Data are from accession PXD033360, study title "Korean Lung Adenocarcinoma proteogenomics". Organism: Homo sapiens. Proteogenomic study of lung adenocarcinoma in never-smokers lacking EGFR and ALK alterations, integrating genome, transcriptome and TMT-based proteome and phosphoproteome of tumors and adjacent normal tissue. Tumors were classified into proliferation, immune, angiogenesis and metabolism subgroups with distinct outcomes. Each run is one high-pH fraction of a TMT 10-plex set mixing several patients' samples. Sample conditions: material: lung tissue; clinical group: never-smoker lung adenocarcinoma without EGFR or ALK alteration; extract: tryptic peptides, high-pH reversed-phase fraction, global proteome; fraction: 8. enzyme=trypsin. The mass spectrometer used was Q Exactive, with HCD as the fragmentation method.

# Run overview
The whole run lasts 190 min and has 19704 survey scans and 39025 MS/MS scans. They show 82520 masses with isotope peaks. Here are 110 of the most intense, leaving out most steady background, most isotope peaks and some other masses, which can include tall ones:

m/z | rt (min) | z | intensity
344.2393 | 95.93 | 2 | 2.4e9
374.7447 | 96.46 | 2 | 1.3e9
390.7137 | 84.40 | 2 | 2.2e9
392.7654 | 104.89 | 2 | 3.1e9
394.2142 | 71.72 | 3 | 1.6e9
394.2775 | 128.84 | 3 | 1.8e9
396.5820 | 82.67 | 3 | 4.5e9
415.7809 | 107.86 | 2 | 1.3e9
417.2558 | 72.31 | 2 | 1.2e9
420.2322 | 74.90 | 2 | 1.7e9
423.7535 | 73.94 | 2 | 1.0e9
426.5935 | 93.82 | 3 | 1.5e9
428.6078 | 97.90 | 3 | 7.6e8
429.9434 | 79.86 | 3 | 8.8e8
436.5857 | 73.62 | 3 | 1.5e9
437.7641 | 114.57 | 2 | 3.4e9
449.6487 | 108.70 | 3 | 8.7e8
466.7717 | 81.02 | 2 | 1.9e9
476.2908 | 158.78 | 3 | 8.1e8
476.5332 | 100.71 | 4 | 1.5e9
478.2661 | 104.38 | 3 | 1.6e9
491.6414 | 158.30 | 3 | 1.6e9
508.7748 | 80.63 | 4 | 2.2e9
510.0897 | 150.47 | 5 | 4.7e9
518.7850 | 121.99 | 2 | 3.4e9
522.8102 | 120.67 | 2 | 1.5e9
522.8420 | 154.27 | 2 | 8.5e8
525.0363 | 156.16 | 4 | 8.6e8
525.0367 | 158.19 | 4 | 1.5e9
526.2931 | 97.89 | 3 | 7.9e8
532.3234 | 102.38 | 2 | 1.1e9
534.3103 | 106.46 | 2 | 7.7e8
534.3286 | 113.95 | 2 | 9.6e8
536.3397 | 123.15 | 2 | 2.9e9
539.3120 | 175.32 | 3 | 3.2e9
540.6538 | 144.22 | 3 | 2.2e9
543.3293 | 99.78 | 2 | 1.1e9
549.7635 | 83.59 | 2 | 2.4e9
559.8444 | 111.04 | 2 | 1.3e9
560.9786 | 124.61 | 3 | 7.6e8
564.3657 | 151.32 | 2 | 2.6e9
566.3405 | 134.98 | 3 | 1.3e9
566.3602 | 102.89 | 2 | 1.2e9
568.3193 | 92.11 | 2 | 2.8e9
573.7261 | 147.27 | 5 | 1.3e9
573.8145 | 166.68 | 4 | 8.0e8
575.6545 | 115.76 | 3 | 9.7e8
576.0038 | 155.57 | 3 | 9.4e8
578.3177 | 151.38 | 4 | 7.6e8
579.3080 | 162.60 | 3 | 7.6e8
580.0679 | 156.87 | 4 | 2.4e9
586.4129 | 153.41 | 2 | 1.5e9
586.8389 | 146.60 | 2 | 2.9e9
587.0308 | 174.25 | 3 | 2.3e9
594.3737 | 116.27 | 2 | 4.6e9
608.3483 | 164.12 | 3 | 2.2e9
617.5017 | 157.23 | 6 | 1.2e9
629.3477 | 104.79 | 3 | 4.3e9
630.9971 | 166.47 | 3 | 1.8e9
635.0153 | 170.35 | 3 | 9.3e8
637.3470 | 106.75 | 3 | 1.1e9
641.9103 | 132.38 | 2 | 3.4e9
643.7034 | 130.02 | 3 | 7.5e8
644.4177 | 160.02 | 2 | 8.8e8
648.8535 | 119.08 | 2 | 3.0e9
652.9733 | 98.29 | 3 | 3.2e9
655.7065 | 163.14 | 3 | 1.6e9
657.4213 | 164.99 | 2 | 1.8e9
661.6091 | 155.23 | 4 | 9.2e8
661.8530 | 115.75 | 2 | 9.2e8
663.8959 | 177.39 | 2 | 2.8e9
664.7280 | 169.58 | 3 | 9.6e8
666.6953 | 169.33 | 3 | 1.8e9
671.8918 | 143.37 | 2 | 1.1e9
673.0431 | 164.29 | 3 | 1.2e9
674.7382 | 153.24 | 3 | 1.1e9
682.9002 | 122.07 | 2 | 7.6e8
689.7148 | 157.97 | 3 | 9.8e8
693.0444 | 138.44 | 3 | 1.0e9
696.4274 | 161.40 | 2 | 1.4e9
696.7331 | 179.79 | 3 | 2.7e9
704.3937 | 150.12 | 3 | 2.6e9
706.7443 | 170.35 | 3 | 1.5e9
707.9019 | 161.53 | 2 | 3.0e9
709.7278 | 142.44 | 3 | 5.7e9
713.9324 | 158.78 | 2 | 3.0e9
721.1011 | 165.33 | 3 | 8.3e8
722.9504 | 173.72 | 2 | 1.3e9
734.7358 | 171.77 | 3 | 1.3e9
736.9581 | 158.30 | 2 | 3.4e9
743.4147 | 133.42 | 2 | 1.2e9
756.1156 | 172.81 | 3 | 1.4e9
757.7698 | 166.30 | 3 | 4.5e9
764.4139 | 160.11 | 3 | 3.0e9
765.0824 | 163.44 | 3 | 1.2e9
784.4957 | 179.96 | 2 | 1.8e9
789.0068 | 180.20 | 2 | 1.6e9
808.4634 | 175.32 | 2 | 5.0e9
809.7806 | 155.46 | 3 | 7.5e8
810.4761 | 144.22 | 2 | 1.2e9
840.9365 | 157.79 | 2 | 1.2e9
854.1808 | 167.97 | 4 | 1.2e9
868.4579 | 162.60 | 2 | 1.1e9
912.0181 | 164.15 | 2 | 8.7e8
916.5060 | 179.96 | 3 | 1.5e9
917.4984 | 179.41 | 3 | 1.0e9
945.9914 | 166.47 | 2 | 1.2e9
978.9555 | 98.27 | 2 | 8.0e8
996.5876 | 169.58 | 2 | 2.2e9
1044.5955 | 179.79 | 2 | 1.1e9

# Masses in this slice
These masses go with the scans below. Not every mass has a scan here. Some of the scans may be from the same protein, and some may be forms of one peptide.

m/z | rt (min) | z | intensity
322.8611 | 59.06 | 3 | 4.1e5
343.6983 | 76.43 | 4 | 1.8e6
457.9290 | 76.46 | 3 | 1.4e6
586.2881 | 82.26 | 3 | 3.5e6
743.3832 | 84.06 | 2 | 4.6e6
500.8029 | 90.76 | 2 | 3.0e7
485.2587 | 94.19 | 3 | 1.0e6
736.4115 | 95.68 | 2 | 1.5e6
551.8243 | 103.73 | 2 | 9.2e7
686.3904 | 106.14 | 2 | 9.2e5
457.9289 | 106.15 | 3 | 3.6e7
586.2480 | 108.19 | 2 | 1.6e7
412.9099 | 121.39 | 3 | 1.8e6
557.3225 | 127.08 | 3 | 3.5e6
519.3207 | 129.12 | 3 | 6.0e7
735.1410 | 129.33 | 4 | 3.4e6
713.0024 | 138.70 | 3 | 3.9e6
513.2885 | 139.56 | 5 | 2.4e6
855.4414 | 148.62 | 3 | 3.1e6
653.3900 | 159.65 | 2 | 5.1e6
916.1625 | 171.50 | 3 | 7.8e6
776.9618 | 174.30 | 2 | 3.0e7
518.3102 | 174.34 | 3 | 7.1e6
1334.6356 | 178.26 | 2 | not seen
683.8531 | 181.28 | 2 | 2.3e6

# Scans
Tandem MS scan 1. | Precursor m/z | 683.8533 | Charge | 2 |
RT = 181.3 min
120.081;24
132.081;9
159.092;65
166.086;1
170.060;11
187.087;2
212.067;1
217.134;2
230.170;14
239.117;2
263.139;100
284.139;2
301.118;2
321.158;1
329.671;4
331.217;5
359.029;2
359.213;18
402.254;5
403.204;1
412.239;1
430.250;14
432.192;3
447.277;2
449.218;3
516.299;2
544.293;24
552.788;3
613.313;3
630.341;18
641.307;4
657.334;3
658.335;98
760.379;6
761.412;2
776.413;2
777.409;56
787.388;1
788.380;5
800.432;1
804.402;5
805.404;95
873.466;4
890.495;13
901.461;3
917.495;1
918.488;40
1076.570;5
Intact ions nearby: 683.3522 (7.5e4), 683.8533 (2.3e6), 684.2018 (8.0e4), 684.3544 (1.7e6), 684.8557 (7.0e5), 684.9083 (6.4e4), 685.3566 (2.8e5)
Peptide matches:
1) [TMT6plex]-EANNFLWPF [0.99]
Protein: Large ribosomal subunit protein uL30 (RPL7, P18124)
What each peak is: 166.086 y1, 263.139 y2, 449.218 y3, 359.213 b1, 430.250 b2, 544.293 b3, 658.335 b4, 805.404 b5, 918.488 b6, 412.239 b2-18, 641.307 b4-17, 787.388 b5-18, 788.380 b5-17, 901.461 b6-17, 331.217 a1, 402.254 a2, 516.299 a3, 630.341 a4, 777.409 a5, 890.495 a6, 284.139 int. WP, 120.081 imm. F, 159.092 imm. W, 230.170 tag ion

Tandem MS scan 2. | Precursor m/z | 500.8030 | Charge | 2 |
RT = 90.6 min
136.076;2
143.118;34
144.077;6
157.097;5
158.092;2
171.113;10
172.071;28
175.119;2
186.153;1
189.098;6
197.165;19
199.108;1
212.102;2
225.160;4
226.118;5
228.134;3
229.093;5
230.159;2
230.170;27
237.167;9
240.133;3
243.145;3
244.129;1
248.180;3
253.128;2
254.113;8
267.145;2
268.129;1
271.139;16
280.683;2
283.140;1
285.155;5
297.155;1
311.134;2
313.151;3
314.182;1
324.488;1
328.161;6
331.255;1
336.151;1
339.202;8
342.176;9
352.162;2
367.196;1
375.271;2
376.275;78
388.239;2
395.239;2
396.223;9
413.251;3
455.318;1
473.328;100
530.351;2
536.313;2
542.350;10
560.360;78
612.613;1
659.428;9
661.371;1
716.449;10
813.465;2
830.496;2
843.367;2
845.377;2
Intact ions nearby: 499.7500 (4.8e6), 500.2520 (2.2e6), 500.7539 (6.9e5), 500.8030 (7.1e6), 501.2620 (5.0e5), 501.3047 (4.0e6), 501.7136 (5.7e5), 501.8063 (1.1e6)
Peptide matches:
1) GINGVSPK[TMT6plex] [0.99]
Protein: Large ribosomal subunit protein uL30 (RPL7, P18124)
What each peak is: 376.275 y1, 473.328 y2, 560.360 y3, 659.428 y4, 716.449 y5, 830.496 y6, 171.113 b2, 285.155 b3, 342.176 b4, 455.318 y2-18, 542.350 y3-18, 813.465 y6-17, 267.145 b3-18, 268.129 b3-17, 143.118 a2, 314.182 a4, 144.077 int. NG-28, 157.097 int. GV, 172.071 int. NG, 226.118 int. GVS-18, 228.134 int. IN, 244.129 int. GVS, 271.139 int. NGV, 230.170 tag ion

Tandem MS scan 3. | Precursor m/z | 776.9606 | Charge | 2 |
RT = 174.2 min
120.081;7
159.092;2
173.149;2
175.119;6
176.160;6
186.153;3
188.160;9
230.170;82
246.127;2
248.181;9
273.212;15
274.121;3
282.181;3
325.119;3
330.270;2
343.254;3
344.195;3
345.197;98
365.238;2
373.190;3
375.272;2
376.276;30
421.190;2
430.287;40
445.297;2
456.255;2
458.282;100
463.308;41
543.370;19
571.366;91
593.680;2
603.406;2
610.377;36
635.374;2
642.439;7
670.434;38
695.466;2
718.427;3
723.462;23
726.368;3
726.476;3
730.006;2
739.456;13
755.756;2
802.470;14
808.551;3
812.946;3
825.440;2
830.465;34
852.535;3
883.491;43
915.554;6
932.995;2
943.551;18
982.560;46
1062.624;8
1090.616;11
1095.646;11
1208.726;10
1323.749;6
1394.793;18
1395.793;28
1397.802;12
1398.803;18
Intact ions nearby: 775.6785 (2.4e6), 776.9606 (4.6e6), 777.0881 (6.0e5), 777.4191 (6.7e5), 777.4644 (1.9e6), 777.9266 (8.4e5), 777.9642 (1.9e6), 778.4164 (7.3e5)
Peptide matches:
1) [TMT6plex]-DLIVC[Carbamidomethyl]LFSK[TMT6plex] [0.99]
Protein: Unconventional myosin-Id (MYO1D, O94832)
What each peak is: 376.276 y1, 463.308 y2, 610.377 y3, 723.462 y4, 883.491 y5, 982.560 y6, 1095.646 y7, 1208.726 y8, 345.197 b1, 458.282 b2, 571.366 b3, 670.434 b4, 830.465 b5, 943.551 b6, 1090.616 b7, 445.297 y2-18, 430.287 a2, 543.370 a3, 642.439 a4, 802.470 a5, 915.554 a6, 1062.624 a7, 246.127 int. C[Carbamidomethyl]L-28, 274.121 int. C[Carbamidomethyl]L, 373.190 int. IVC[Carbamidomethyl], 421.190 int. C[Carbamidomethyl]LF, 120.081 imm. F, 230.170 tag ion

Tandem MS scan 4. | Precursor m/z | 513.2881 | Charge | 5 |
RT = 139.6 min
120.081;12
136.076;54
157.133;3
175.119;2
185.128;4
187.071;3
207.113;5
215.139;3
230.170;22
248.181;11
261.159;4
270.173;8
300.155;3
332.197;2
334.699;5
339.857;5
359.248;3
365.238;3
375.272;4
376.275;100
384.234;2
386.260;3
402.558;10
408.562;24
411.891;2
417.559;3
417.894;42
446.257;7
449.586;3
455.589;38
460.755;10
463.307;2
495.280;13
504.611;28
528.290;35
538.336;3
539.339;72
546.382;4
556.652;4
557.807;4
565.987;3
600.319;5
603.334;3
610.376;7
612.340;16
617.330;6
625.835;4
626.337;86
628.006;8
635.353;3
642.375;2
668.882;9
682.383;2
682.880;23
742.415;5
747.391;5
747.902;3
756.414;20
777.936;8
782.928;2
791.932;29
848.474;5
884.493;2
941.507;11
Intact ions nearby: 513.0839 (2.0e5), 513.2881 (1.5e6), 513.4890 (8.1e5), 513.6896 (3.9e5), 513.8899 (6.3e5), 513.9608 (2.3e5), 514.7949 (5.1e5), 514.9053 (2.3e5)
Peptide matches:
1) [TMT6plex]-ELYERPPHLFAIADAAYK[TMT6plex] [0.99]
Protein: Unconventional myosin-Id (MYO1D, O94832)
What each peak is: 376.275 y1, 539.339 y2, 270.173 y2^2, 610.376 y3, 635.353 b3, 460.755 b5^2, 557.807 b7^2, 626.337 b8^2, 417.894 b8^3, 682.880 b9^2, 455.589 b9^3, 756.414 b10^2, 504.611 b10^3, 791.932 b11^2, 528.290 b11^3, 848.474 b12^2, 565.987 b12^3, 941.507 b14^2, 628.006 b14^3, 359.248 y1-17, 617.330 b8-18^2, 747.902 b10-17^2, 782.928 b11-18^2, 157.133 int. AI-28, 185.128 int. AI, 187.071 int. AD, 261.159 int. LF, 300.155 int. IAD, 332.197 int. LFA, 120.081 imm. F, 136.076 imm. Y, 230.170 tag ion

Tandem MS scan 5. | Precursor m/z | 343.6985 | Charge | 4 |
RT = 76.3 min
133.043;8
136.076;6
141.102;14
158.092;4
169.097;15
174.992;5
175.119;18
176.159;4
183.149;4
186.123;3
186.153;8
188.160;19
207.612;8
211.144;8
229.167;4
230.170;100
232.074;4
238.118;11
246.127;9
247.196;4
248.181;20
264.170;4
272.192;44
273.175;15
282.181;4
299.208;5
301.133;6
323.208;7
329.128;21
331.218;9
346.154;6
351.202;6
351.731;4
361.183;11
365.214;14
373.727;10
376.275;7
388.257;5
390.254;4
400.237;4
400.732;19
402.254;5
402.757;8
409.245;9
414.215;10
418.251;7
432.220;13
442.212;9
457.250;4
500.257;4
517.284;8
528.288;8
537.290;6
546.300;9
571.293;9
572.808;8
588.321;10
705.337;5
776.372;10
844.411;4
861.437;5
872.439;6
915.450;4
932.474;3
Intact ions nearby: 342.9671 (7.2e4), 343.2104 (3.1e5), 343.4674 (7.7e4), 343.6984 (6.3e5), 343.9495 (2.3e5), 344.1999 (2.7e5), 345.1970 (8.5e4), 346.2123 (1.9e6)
Peptide matches:
1) [TMT6plex]-IPAC[Carbamidomethyl]IAGERR [0.90]
Protein: Neutrophil defensin 1 (DEFA1, P59665) (or a close relative)
What each peak is: 175.119 y1, 331.218 y2, 517.284 y4, 588.321 y5, 351.202 y6^2, 861.437 y7, 932.474 y8, 158.092 y1-17, 500.257 y4-17, 571.293 y5-17, 844.411 y7-17, 915.450 y8-17, 133.043 imm. C(cam), 230.170 tag ion

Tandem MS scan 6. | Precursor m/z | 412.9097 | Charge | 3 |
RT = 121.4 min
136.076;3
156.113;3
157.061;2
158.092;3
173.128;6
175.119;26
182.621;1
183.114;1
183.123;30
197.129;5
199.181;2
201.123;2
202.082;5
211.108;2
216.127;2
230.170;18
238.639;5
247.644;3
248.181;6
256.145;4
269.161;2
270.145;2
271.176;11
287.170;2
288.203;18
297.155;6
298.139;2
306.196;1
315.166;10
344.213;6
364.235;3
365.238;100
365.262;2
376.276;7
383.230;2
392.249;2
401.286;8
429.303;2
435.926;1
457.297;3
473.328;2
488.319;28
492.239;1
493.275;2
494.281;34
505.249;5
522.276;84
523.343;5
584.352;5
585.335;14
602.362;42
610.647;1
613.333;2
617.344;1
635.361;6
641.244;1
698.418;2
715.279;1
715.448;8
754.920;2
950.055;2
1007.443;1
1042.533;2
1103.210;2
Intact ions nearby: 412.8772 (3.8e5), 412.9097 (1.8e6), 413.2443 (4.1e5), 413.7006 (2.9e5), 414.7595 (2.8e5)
Peptide matches:
1) [TMT6plex]-YEINSLIR [0.99]
Protein: Versican core protein (VCAN, P13611)
What each peak is: 175.119 y1, 288.203 y2, 401.286 y3, 488.319 y4, 602.362 y5, 715.448 y6, 522.276 b2, 635.361 b3, 158.092 y1-17, 271.176 y2-17, 584.352 y5-18, 585.335 y5-17, 698.418 y6-17, 617.344 b3-18, 365.238 a1, 494.281 a2, 173.128 int. SL-28, 183.114 int. SL-18, 201.123 int. SL, 202.082 int. NS, 297.155 int. INS-18, 315.166 int. INS, 136.076 imm. Y, 230.170 tag ion

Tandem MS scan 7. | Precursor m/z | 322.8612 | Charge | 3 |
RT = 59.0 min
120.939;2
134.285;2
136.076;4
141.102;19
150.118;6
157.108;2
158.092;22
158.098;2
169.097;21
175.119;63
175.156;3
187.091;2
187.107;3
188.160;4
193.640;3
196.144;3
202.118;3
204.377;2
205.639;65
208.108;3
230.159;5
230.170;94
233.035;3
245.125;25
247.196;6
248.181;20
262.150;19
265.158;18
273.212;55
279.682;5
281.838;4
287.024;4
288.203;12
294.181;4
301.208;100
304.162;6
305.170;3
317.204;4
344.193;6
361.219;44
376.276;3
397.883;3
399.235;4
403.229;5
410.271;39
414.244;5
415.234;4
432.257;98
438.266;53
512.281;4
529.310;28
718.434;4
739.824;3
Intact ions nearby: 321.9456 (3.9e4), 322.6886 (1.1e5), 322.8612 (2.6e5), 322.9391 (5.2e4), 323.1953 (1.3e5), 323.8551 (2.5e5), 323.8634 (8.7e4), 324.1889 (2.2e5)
Peptide matches:
1) [TMT6plex]-AHPAVSR [0.99]
Protein: Rho GTPase-activating protein 6 (ARHGAP6, O43182)
What each peak is: 175.119 y1, 262.150 y2, 361.219 y3, 432.257 y4, 529.310 y5, 265.158 y5^2, 301.208 b1, 438.266 b2, 157.108 y1-18, 158.092 y1-17, 245.125 y2-17, 344.193 y3-17, 414.244 y4-18, 415.234 y4-17, 512.281 y5-17, 273.212 a1, 410.271 a2, 141.102 int. PA-28, 169.097 int. PA, 187.107 int. VS, 230.170 tag ion

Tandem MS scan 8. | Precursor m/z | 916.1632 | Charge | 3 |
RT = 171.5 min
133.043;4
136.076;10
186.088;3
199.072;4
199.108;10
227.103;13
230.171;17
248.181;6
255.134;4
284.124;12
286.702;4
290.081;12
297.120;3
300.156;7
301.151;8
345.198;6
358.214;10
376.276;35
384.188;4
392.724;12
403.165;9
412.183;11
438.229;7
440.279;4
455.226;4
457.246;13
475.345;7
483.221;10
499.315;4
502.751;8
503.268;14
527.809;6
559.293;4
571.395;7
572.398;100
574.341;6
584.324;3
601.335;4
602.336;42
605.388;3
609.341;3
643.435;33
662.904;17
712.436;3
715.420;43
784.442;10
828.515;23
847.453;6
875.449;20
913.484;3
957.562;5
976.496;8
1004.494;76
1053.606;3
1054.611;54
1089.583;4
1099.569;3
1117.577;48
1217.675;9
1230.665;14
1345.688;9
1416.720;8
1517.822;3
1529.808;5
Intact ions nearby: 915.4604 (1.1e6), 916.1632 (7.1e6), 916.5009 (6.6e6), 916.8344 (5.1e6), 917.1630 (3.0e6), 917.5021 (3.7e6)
Peptide matches:
1) [TMT6plex]-DGTVLC[Carbamidomethyl]ELIN[Deamidated]ALYPEGQAPVK[TMT6plex] [0.99]
Protein: Transgelin-2 (TAGLN2, P37802)
What each peak is: 376.276 y1, 475.345 y2, 572.398 y3, 286.702 y3^2, 643.435 y4, 828.515 y6, 957.562 y7, 1054.611 y8, 527.809 y8^2, 1217.675 y9, 609.341 y9^2, 345.198 b1, 503.268 b3, 602.336 b4, 715.420 b5, 875.449 b6, 1004.494 b7, 1117.577 b8, 1230.665 b9, 1345.688 b10, 1416.720 b11, 1529.808 b12, 584.324 b4-18, 1099.569 b8-18, 574.341 a4, 847.453 a6, 976.496 a7, 1089.583 a8, 186.088 int. GQ, 199.108 int. PE-28, 227.103 int. PE, 284.124 int. PEG, 290.081 int. C[Carbamidomethyl]E, 300.156 int. IN[Deamidated]A, 403.165 int. LC[Carbamidomethyl]E, 412.183 int. PEGQ, 483.221 int. PEGQA, 133.043 imm. C(cam), 136.076 imm. Y, 230.171 tag ion

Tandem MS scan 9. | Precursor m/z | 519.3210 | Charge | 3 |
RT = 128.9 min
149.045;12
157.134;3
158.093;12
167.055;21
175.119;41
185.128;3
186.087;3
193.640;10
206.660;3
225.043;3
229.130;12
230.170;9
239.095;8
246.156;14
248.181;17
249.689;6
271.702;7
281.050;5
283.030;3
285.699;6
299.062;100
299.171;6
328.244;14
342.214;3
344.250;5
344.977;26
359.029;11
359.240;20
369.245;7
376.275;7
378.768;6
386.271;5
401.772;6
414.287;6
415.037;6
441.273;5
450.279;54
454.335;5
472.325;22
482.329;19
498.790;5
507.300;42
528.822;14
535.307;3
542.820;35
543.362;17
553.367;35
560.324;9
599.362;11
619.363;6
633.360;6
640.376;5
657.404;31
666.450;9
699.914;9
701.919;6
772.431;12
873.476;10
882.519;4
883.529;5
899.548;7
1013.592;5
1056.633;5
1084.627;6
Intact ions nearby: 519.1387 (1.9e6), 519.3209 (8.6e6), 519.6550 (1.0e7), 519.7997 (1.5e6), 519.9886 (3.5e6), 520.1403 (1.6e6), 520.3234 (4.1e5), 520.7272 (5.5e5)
Peptide matches:
1) [TMT6plex]-RIALTDNALIAR [0.99]
Protein: Large ribosomal subunit protein uL30 (RPL7, P18124)
What each peak is: 175.119 y1, 246.156 y2, 359.240 y3, 472.325 y4, 543.362 y5, 657.404 y6, 772.431 y7, 873.476 y8, 386.271 b1, 193.640 b1^2, 285.699 b3^2, 899.548 b6, 450.279 b6^2, 1013.592 b7, 507.300 b7^2, 1084.627 b8, 542.820 b8^2, 599.362 b9^2, 158.093 y1-17, 229.130 y2-17, 342.214 y3-17, 640.376 y6-17, 482.329 b2-17, 553.367 b3-17, 666.450 b4-17, 882.519 b6-17, 441.273 b6-18^2, 498.790 b7-17^2, 1056.633 a8, 157.134 int. IA-28, 185.128 int. IA, 186.087 int. NA, 299.171 int. NAL, 230.170 tag ion

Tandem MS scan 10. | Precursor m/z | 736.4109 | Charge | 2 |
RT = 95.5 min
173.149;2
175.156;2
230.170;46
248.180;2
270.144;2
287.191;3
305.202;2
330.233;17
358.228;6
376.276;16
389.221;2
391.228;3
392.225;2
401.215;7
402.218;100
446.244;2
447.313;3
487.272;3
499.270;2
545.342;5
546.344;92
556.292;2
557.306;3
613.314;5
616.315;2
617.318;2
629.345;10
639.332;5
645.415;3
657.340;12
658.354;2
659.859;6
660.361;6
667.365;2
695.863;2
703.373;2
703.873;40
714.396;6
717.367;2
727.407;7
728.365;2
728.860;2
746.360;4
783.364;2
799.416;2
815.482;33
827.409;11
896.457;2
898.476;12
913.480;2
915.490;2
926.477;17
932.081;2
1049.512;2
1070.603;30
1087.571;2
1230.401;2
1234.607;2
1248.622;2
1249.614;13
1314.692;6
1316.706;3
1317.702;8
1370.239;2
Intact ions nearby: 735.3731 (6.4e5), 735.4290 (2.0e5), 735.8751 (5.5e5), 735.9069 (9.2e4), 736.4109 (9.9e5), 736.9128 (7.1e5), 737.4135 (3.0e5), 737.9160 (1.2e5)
Peptide matches:
1) [TMT6plex]-GDPGTP[Oxidation]GVP[Oxidation]GK[TMT6plex] [0.75]
Protein: Collagen alpha-1(IV) chain (COL4A1, P02462), if the peptide is right
What each peak is: 376.276 y1, 546.344 y3, 645.415 y4, 815.482 y6, 1070.603 y9, 287.191 b1, 402.218 b2, 499.270 b3, 556.292 b4, 657.340 b5, 827.409 b7, 926.477 b8, 639.332 b5-18, 629.345 a5, 799.416 a7, 898.476 a8, 727.407 prec-18^2, 270.144 int. P[Oxidation]GV, 230.170 tag ion

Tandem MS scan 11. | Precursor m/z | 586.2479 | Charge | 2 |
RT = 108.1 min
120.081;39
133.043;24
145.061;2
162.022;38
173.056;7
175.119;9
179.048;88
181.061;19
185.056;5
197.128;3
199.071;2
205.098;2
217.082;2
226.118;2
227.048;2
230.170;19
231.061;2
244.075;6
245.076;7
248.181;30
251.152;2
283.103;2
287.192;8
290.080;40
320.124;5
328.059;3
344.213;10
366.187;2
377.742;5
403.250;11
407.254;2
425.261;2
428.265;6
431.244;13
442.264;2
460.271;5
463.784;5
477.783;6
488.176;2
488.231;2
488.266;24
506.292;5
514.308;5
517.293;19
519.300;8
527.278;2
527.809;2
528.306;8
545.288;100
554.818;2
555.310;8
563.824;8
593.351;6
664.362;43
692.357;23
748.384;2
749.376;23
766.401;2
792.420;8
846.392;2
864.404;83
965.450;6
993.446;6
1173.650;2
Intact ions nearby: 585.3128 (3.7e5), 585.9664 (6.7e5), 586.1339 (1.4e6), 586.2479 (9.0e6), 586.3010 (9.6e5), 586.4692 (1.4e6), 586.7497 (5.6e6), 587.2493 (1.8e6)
Peptide matches:
1) [TMT6plex]-GGSGGFGDEC[Carbamidomethyl] [0.99]
Protein: Basal cell adhesion molecule (BCAM, P50895)
What each peak is: 179.048 y1, 287.192 b1, 344.213 b2, 431.244 b3, 488.266 b4, 545.288 b5, 692.357 b6, 749.376 b7, 864.404 b8, 993.446 b9, 290.080 y2-18, 527.278 b5-18, 846.392 b8-18, 403.250 a3, 460.271 a4, 517.293 a5, 664.362 a6, 965.450 a9, 145.061 int. GS, 173.056 int. GD, 205.098 int. GF, 217.082 int. DE-28, 245.076 int. DE, 320.124 int. FGD, 120.081 imm. F, 133.043 imm. C(cam), 230.170 tag ion

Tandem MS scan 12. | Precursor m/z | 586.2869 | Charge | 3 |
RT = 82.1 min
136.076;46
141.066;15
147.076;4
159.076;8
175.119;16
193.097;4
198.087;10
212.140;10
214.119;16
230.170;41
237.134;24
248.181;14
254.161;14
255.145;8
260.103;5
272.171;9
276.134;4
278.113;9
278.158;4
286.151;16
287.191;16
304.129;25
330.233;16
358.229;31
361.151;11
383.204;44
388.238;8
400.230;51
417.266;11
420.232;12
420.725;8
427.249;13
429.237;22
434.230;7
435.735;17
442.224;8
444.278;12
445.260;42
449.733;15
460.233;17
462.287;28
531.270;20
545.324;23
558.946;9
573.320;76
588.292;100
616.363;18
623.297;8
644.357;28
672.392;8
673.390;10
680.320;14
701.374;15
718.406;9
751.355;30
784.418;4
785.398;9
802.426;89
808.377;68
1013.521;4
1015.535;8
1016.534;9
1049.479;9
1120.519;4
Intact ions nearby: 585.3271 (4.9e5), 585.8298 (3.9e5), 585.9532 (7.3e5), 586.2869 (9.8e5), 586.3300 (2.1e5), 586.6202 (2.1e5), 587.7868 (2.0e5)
Peptide matches:
1) [TMT6plex]-GASQAGM[Oxidation]TGYGMPRQ [0.70]
2) [TMT6plex]-GASQAGTM[Oxidation]GYGMPRQ [0.20]
The peaks leave doubt about the order of one residue pair.
Protein: Transgelin-2 (TAGLN2, P37802) (or a close relative), if the peptide is right
What each peak is under the best match: 147.076 y1, 400.230 y3, 531.270 y4, 588.292 y5, 751.355 y6, 808.377 y7, 287.191 b1, 358.229 b2, 445.260 b3, 573.320 b4, 644.357 b5, 701.374 b6, 286.151 y2-17, 383.204 y3-17, 1049.479 y10-64, 1120.519 y11-64, 427.249 b3-18, 784.418 b7-64, 330.233 a2, 417.266 a3, 545.324 a4, 616.363 a5, 141.066 int. AS-18, 159.076 int. AS, 254.161 int. PR, 278.113 int. GYG, 442.224 int. GMPR, 136.076 imm. Y, 230.170 tag ion

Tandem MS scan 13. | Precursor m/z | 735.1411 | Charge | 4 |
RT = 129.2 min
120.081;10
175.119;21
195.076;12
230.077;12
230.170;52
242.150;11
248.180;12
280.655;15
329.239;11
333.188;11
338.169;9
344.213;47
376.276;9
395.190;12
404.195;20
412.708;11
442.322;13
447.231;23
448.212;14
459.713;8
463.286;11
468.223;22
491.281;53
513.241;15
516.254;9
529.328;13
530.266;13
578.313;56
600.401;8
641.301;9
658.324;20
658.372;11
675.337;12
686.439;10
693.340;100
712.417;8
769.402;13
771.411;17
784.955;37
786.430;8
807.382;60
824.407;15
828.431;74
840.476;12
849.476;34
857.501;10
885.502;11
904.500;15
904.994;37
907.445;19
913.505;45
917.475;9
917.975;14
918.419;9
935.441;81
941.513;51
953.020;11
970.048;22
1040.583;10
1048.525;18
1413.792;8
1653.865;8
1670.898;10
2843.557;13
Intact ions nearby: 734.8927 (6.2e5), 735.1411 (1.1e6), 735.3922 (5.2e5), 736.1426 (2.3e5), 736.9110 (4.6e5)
Peptide matches:
1) [TMT6plex]-NFSDNQLQEGK[TMT6plex]NVIGLQM[Oxidation]GTNR [0.90]
Protein: Transgelin-2 (TAGLN2, P37802)
What each peak is: 175.119 y1, 447.231 y4, 344.213 b1, 491.281 b2, 578.313 b3, 693.340 b4, 807.382 b5, 935.441 b6, 1048.525 b7, 917.475 b12^2, 530.266 y5-64, 658.324 y6-64, 771.411 y7-64, 828.431 y8-64, 941.513 y9-64, 1040.583 y10-64, 918.419 b6-17, 463.286 a2, 907.445 a6, 529.328 int. GK[TMT6plex]N, 658.372 int. EGK[TMT6plex]N, 120.081 imm. F, 230.170 tag ion, 917.975 b12^2+i

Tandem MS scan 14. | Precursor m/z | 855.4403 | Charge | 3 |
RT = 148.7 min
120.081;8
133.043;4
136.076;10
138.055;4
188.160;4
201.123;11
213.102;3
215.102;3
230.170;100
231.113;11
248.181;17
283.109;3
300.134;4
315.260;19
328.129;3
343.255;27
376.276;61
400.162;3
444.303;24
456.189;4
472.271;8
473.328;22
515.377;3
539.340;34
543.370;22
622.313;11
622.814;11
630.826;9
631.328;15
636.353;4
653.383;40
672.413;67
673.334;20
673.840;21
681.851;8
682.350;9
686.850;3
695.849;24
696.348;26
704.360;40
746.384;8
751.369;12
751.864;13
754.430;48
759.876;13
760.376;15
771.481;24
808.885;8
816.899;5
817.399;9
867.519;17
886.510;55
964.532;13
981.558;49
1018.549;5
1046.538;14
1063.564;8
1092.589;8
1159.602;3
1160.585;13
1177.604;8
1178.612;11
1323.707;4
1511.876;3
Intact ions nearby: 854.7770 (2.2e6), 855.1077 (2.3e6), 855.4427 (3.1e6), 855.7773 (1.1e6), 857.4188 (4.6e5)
Peptide matches:
1) [TMT6plex]-LTVEVDC[Carbamidomethyl]NM[Oxidation]FQNLTNYK[TMT6plex] selected as M+1 [0.99]
Protein: Protein 4.2 (EPB42, P16452)
What each peak is: 376.276 y1, 539.340 y2, 653.383 y3, 754.430 y4, 867.519 y5, 981.558 y6, 343.255 b1, 444.303 b2, 543.370 b3, 672.413 b4, 771.481 b5, 886.510 b6, 1046.538 b7, 1160.585 b8, 636.353 y3-17, 964.532 y6-17, 1092.589 y7-17, 315.260 a1, 515.377 a3, 1018.549 a7, 201.123 int. TV, 215.102 int. VD, 120.081 imm. F, 133.043 imm. C(cam), 136.076 imm. Y, 230.170 tag ion

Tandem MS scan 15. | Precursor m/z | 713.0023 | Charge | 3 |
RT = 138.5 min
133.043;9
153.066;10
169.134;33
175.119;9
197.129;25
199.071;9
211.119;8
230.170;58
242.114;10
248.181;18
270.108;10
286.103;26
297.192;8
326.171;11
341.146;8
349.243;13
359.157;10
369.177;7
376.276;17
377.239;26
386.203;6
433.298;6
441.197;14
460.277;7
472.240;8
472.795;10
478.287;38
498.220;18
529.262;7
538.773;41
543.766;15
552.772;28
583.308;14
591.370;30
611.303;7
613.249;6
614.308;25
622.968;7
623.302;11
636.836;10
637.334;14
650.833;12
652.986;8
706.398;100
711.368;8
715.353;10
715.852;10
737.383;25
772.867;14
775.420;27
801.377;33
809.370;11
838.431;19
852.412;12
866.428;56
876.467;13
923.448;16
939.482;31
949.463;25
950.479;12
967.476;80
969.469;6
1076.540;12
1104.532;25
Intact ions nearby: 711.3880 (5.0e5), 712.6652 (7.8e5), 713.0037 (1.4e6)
Peptide matches:
1) [TMT6plex]-FTLDC[Carbamidomethyl]THPVEDGIM[Oxidation]DAA [0.90]
Protein: Large ribosomal subunit protein eL22 (RPL22, P35268)
What each peak is: 377.239 b1, 478.287 b2, 591.370 b3, 706.398 b4, 866.428 b5, 967.476 b6, 1104.532 b7, 552.772 b7^2, 650.833 b9^2, 715.353 b10^2, 772.867 b11^2, 801.377 b12^2, 359.157 y4-64, 472.240 y5-64, 529.262 y6-64, 460.277 b2-18, 949.463 b6-18, 543.766 b7-18^2, 349.243 a1, 838.431 a5, 939.482 a6, 1076.540 a7, 169.134 int. PV-28, 197.129 int. PV, 326.171 int. PVE, 441.197 int. PVED, 498.220 int. PVEDG, 611.303 int. PVEDGI, 133.043 imm. C(cam), 230.170 tag ion, 715.852 b10^2+i

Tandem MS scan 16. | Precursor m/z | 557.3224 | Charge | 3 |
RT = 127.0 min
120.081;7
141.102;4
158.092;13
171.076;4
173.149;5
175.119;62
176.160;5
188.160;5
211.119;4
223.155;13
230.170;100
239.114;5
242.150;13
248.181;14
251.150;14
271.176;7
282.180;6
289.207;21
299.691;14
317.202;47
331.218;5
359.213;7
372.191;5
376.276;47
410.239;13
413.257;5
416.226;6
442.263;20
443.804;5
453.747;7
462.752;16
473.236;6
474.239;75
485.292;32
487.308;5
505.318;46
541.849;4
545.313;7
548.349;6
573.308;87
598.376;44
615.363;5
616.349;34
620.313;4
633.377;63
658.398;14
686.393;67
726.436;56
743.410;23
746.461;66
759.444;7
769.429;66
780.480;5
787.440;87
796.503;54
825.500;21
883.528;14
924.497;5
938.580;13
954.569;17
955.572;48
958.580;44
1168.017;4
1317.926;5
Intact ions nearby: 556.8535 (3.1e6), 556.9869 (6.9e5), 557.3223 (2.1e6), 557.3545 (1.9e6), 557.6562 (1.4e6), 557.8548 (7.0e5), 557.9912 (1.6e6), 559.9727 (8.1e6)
Peptide matches:
1) [TMT6plex]-EDVITHLQEK[TMT6plex] [0.99]
Protein: Golgin subfamily A member 1 (GOLGA1, Q92805)
What each peak is: 376.276 y1, 505.318 y2, 633.377 y3, 746.461 y4, 883.528 y5, 442.263 y5^2, 359.213 b1, 474.239 b2, 573.308 b3, 686.393 b4, 787.440 b5, 924.497 b6, 462.752 b6^2, 487.308 y2-18, 615.363 y3-18, 616.349 y3-17, 769.429 b5-18, 453.747 b6-18^2, 331.218 a1, 545.313 a3, 658.398 a4, 759.444 a5, 211.119 int. TH-28, 223.155 int. HL-28, 239.114 int. TH, 242.150 int. LQ, 251.150 int. HL, 230.170 tag ion
Probably co-isolated: [TMT6plex]-SPALQVLR [z=2] - 175.119 y1, 485.292 b3, 598.376 b4, 726.436 b5, 796.503 y7, 825.500 b6, 938.580 b7

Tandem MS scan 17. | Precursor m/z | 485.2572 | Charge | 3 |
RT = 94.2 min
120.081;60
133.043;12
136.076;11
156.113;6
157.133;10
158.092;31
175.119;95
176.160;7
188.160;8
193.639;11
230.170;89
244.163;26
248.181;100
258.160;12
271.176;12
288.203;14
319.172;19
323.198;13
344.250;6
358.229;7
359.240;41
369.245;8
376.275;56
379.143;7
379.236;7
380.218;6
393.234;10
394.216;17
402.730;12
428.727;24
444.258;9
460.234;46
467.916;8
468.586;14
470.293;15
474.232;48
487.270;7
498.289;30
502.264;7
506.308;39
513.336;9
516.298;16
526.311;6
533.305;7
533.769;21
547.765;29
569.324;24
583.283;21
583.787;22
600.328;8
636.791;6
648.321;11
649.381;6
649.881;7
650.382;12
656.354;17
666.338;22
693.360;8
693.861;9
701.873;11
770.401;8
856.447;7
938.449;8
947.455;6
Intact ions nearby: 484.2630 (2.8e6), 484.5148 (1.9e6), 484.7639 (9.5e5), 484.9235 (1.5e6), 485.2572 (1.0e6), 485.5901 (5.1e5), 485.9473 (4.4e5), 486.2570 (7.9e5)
Peptide matches:
1) [TMT6plex]-REASNC[Carbamidomethyl]FAIR selected as M+1 [0.99]
Protein: Integral membrane protein 2B (ITM2B, Q9Y287)
What each peak is: 175.119 y1, 288.203 y2, 359.240 y3, 506.308 y4, 666.338 y5, 938.449 y8, 193.639 b1^2, 258.160 b2^2, 394.216 b5^2, 947.455 b6, 474.232 b6^2, 547.765 b7^2, 583.283 b8^2, 158.092 y1-17, 271.176 y2-17, 498.289 b2-17, 569.324 b3-17, 656.354 b4-17, 770.401 b5-17, 379.143 int. C[Carbamidomethyl]FA, 120.081 imm. F, 133.043 imm. C(cam), 230.170 tag ion, 583.787 b8^2+i

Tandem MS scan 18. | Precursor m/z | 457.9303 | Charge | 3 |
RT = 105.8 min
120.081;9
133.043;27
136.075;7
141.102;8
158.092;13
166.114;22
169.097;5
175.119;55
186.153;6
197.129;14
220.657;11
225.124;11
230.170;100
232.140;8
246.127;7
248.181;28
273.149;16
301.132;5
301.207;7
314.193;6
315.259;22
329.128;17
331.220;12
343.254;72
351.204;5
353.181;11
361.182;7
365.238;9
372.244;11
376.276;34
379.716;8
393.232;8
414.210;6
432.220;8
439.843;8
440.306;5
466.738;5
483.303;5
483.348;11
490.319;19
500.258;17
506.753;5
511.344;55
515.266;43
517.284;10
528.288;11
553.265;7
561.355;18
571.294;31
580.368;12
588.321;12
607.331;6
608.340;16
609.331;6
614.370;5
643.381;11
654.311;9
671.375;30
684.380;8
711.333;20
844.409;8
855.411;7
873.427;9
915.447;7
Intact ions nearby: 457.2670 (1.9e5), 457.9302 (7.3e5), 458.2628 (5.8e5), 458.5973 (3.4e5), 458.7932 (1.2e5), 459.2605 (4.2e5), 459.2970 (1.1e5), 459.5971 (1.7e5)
The same neutral mass as scan 5, at another charge, but 29 min later. Recurring here: scan 5's y1, y2, y4, y5 and y6^2.
Peptide matches:
1) [TMT6plex]-IPAC[Carbamidomethyl]IAGERR [0.99]
Protein: Neutrophil defensin 1 (DEFA1, P59665) (or a close relative)
What each peak is: 175.119 y1, 331.220 y2, 166.114 y2^2, 517.284 y4, 588.321 y5, 351.204 y6^2, 466.738 y8^2, 515.266 y9^2, 343.254 b1, 440.306 b2, 511.344 b3, 671.375 b4, 158.092 y1-17, 314.193 y2-17, 500.258 y4-17, 571.294 y5-17, 684.380 y6-17, 844.409 y7-17, 915.447 y8-17, 506.753 y9-17^2, 315.259 a1, 483.348 a3, 643.381 a4, 141.102 int. PA-28, 169.097 int. PA, 329.128 int. PAC[Carbamidomethyl], 414.210 int. AGER, 133.043 imm. C(cam), 230.170 tag ion

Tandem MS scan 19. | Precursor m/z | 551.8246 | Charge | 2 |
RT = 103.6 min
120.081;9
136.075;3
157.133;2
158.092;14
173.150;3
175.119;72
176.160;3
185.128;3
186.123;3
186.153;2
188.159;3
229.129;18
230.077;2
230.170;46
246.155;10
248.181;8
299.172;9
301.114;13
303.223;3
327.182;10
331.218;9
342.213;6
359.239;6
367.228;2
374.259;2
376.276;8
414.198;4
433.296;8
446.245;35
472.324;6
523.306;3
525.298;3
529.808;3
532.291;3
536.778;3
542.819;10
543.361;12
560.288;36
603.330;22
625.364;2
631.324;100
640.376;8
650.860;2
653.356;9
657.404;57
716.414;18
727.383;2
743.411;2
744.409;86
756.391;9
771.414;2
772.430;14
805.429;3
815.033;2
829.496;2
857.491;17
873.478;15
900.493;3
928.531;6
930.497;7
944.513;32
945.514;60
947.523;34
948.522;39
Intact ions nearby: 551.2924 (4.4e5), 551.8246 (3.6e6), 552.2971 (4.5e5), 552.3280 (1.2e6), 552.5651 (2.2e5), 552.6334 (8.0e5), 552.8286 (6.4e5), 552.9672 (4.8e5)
Relative to scan 9, the neutral mass is about 453.31 Da lighter. Recurring here: scan 9's y1, y2, y3, y4, y5, y6 and y7. Moved by the same mass: scan 9's b6 to 446.245 (b2 here), b7 to 560.288 (b3 here), b8 to 631.324 (b4 here).
Peptide matches:
1) [TMT6plex]-TDNALIAR [0.99]
Protein: Large ribosomal subunit protein uL30 (RPL7, P18124)
What each peak is: 175.119 y1, 246.155 y2, 359.239 y3, 472.324 y4, 543.361 y5, 657.404 y6, 772.430 y7, 331.218 b1, 446.245 b2, 560.288 b3, 631.324 b4, 744.409 b5, 857.491 b6, 928.531 b7, 158.092 y1-17, 229.129 y2-17, 342.213 y3-17, 640.376 y6-17, 727.383 b5-17, 303.223 a1, 532.291 a3, 603.330 a4, 716.414 a5, 829.496 a6, 542.819 prec-18^2, 157.133 int. AL-28, 185.128 int. AL, 230.077 int. DN, 299.172 int. NAL, 301.114 int. DNA, 414.198 int. DNAL, 230.170 tag ion

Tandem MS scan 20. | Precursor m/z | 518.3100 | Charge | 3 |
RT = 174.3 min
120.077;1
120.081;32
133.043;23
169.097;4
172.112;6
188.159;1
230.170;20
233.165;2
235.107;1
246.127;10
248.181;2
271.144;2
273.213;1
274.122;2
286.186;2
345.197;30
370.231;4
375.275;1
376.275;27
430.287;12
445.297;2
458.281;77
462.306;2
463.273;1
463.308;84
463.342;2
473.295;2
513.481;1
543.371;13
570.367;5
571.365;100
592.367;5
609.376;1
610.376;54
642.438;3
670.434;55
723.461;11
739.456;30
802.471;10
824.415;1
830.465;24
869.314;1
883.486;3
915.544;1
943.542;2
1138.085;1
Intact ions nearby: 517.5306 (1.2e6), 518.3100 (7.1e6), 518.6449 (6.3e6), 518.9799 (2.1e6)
Same neutral mass as scan 3, in a different charge state and at about the same time. Recurring here: scan 3's b4, b5, b6, y1, y2, y3, y4 and y5.
Peptide matches:
1) [TMT6plex]-DLIVC[Carbamidomethyl]LFSK[TMT6plex] [0.99]
Protein: Unconventional myosin-Id (MYO1D, O94832)
What each peak is: 376.275 y1, 463.308 y2, 610.376 y3, 723.461 y4, 883.486 y5, 345.197 b1, 458.281 b2, 571.365 b3, 670.434 b4, 830.465 b5, 943.542 b6, 445.297 y2-18, 592.367 y3-18, 430.287 a2, 543.371 a3, 642.438 a4, 802.471 a5, 235.107 int. FS, 246.127 int. C[Carbamidomethyl]L-28, 274.122 int. C[Carbamidomethyl]L, 120.081 imm. F, 133.043 imm. C(cam), 230.170 tag ion

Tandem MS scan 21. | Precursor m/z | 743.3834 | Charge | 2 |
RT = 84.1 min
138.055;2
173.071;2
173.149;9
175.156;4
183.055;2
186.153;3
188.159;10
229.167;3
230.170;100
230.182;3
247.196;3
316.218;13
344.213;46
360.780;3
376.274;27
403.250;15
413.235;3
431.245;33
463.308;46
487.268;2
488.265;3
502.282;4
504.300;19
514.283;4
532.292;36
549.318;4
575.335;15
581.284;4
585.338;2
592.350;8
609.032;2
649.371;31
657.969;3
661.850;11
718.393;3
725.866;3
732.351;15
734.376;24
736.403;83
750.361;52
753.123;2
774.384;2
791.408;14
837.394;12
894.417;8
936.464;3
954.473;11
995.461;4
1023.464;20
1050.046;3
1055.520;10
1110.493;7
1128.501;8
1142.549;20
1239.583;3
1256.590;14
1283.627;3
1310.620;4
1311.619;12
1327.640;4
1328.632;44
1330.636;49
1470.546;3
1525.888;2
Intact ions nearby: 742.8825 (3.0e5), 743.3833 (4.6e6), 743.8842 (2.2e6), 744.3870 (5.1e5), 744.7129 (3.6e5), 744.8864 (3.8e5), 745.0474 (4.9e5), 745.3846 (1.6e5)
Peptide matches:
1) [TMT6plex]-NSATM[Oxidation]GESSK[TMT6plex] [0.55]
2) [TMT6plex]-NSATGM[Oxidation]SESK[TMT6plex] [0.10]
3) [TMT6plex]-NSATGM[Oxidation]ESSK[TMT6plex] [0.05]
The peaks leave doubt about the order of one residue pair.
What each peak is under the best match: 376.274 y1, 463.308 y2, 736.403 y5, 1055.520 y8, 1142.549 y9, 344.213 b1, 431.245 b2, 502.282 b3, 750.361 b5, 1023.464 b8, 1110.493 b9, 718.393 y5-18, 413.235 b2-18, 732.351 b5-18, 316.218 a1, 403.250 a2, 995.461 a8, 734.376 prec-18^2, 230.170 tag ion

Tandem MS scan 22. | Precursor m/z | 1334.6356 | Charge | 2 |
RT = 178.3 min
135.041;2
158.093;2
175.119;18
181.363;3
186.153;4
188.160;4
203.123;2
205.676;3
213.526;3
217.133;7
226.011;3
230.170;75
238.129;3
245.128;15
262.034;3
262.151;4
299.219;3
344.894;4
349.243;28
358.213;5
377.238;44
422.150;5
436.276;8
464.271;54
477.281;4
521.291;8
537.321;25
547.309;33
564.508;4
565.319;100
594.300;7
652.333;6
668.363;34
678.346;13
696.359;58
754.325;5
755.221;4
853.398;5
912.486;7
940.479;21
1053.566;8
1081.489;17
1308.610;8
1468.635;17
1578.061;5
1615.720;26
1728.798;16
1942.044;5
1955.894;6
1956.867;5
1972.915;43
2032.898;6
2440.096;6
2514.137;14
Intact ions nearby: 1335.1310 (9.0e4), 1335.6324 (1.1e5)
Peptide matches:
1) [TMT6plex]-FSTMPFLFC[Carbamidomethyl]NINNVC[Carbamidomethyl]NFASR [0.99]
Protein: Collagen alpha-1(IV) chain (COL4A1, P02462)
What each peak is: 175.119 y1, 262.151 y2, 594.300 y5, 754.325 y6, 853.398 y7, 1081.489 y9, 1308.610 y11, 1468.635 y12, 1615.720 y13, 1728.798 y14, 1972.915 y16, 377.238 b1, 464.271 b2, 565.319 b3, 696.359 b4, 940.479 b6, 1053.566 b7, 158.093 y1-17, 245.128 y2-17, 1955.894 y16-17, 547.309 b3-18, 678.346 b4-18, 349.243 a1, 436.276 a2, 537.321 a3, 668.363 a4, 912.486 a6, 358.213 int. PFL, 422.150 int. FC[Carbamidomethyl]N, 230.170 tag ion

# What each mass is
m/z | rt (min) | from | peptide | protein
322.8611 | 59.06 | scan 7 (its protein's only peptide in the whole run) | [TMT6plex]-AHPAVSR | ARHGAP6 (rests on one peptide)
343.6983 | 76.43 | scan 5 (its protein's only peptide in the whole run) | [TMT6plex]-IPAC[Carbamidomethyl]IAGERR | DEFA1 (or a close relative) (rests on one peptide)
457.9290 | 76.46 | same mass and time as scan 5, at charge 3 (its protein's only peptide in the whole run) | [TMT6plex]-IPAC[Carbamidomethyl]IAGERR | DEFA1 (or a close relative) (rests on one peptide)
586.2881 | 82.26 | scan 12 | [TMT6plex]-GASQAGM[Oxidation]TGYGMPRQ (uncertain) | TAGLN2 (or a close relative), if the peptide is right
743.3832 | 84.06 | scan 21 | [TMT6plex]-NSATM[Oxidation]GESSK[TMT6plex] (uncertain) | -
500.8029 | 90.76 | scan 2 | GINGVSPK[TMT6plex] | RPL7
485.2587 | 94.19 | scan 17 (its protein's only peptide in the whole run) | [TMT6plex]-REASNC[Carbamidomethyl]FAIR selected as M+1 | ITM2B (rests on one peptide)
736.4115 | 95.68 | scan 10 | [TMT6plex]-GDPGTP[Oxidation]GVP[Oxidation]GK[TMT6plex] (uncertain) | COL4A1, if the peptide is right
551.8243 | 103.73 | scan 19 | [TMT6plex]-TDNALIAR | RPL7
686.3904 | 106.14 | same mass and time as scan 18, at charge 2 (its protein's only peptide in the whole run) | [TMT6plex]-IPAC[Carbamidomethyl]IAGERR | DEFA1 (or a close relative) (rests on one peptide)
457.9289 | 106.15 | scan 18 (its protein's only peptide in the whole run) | [TMT6plex]-IPAC[Carbamidomethyl]IAGERR | DEFA1 (or a close relative) (rests on one peptide)
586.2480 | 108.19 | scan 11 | [TMT6plex]-GGSGGFGDEC[Carbamidomethyl] | BCAM
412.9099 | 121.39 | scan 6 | [TMT6plex]-YEINSLIR | VCAN
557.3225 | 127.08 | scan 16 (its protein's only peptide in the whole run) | [TMT6plex]-EDVITHLQEK[TMT6plex] | GOLGA1 (rests on one peptide)
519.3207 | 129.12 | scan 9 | [TMT6plex]-RIALTDNALIAR | RPL7
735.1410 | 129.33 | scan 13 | [TMT6plex]-NFSDNQLQEGK[TMT6plex]NVIGLQM[Oxidation]GTNR | TAGLN2
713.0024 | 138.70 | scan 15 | [TMT6plex]-FTLDC[Carbamidomethyl]THPVEDGIM[Oxidation]DAA | RPL22
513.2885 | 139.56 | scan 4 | [TMT6plex]-ELYERPPHLFAIADAAYK[TMT6plex] | MYO1D
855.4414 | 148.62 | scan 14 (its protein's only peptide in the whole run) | [TMT6plex]-LTVEVDC[Carbamidomethyl]NM[Oxidation]FQNLTNYK[TMT6plex] selected as M+1 | EPB42 (rests on one peptide)
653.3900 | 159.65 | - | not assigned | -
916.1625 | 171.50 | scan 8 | [TMT6plex]-DGTVLC[Carbamidomethyl]ELIN[Deamidated]ALYPEGQAPVK[TMT6plex] | TAGLN2
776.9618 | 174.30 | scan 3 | [TMT6plex]-DLIVC[Carbamidomethyl]LFSK[TMT6plex] | MYO1D
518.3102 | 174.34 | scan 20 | [TMT6plex]-DLIVC[Carbamidomethyl]LFSK[TMT6plex] | MYO1D
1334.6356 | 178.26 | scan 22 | [TMT6plex]-FSTMPFLFC[Carbamidomethyl]NINNVC[Carbamidomethyl]NFASR | COL4A1
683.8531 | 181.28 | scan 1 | [TMT6plex]-EANNFLWPF | RPL7

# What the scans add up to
- Scans 1, 2, 9 and 19: 4 peptides of Large ribosomal subunit protein uL30 (RPL7, P18124). These scans cover residues 97-104, 166-177 and 203-211 of its 248 residues.
- Scans 3, 4 and 20: 2 peptides of Unconventional myosin-Id (MYO1D, O94832). These scans cover residues 70-87 and 926-934 of its 1006 residues.
- Scans 8 and 13: 2 peptides of Transgelin-2 (TAGLN2, P37802). These scans cover residues 58-78 and 161-182 of its 199 residues. Scan 12 may belong here too.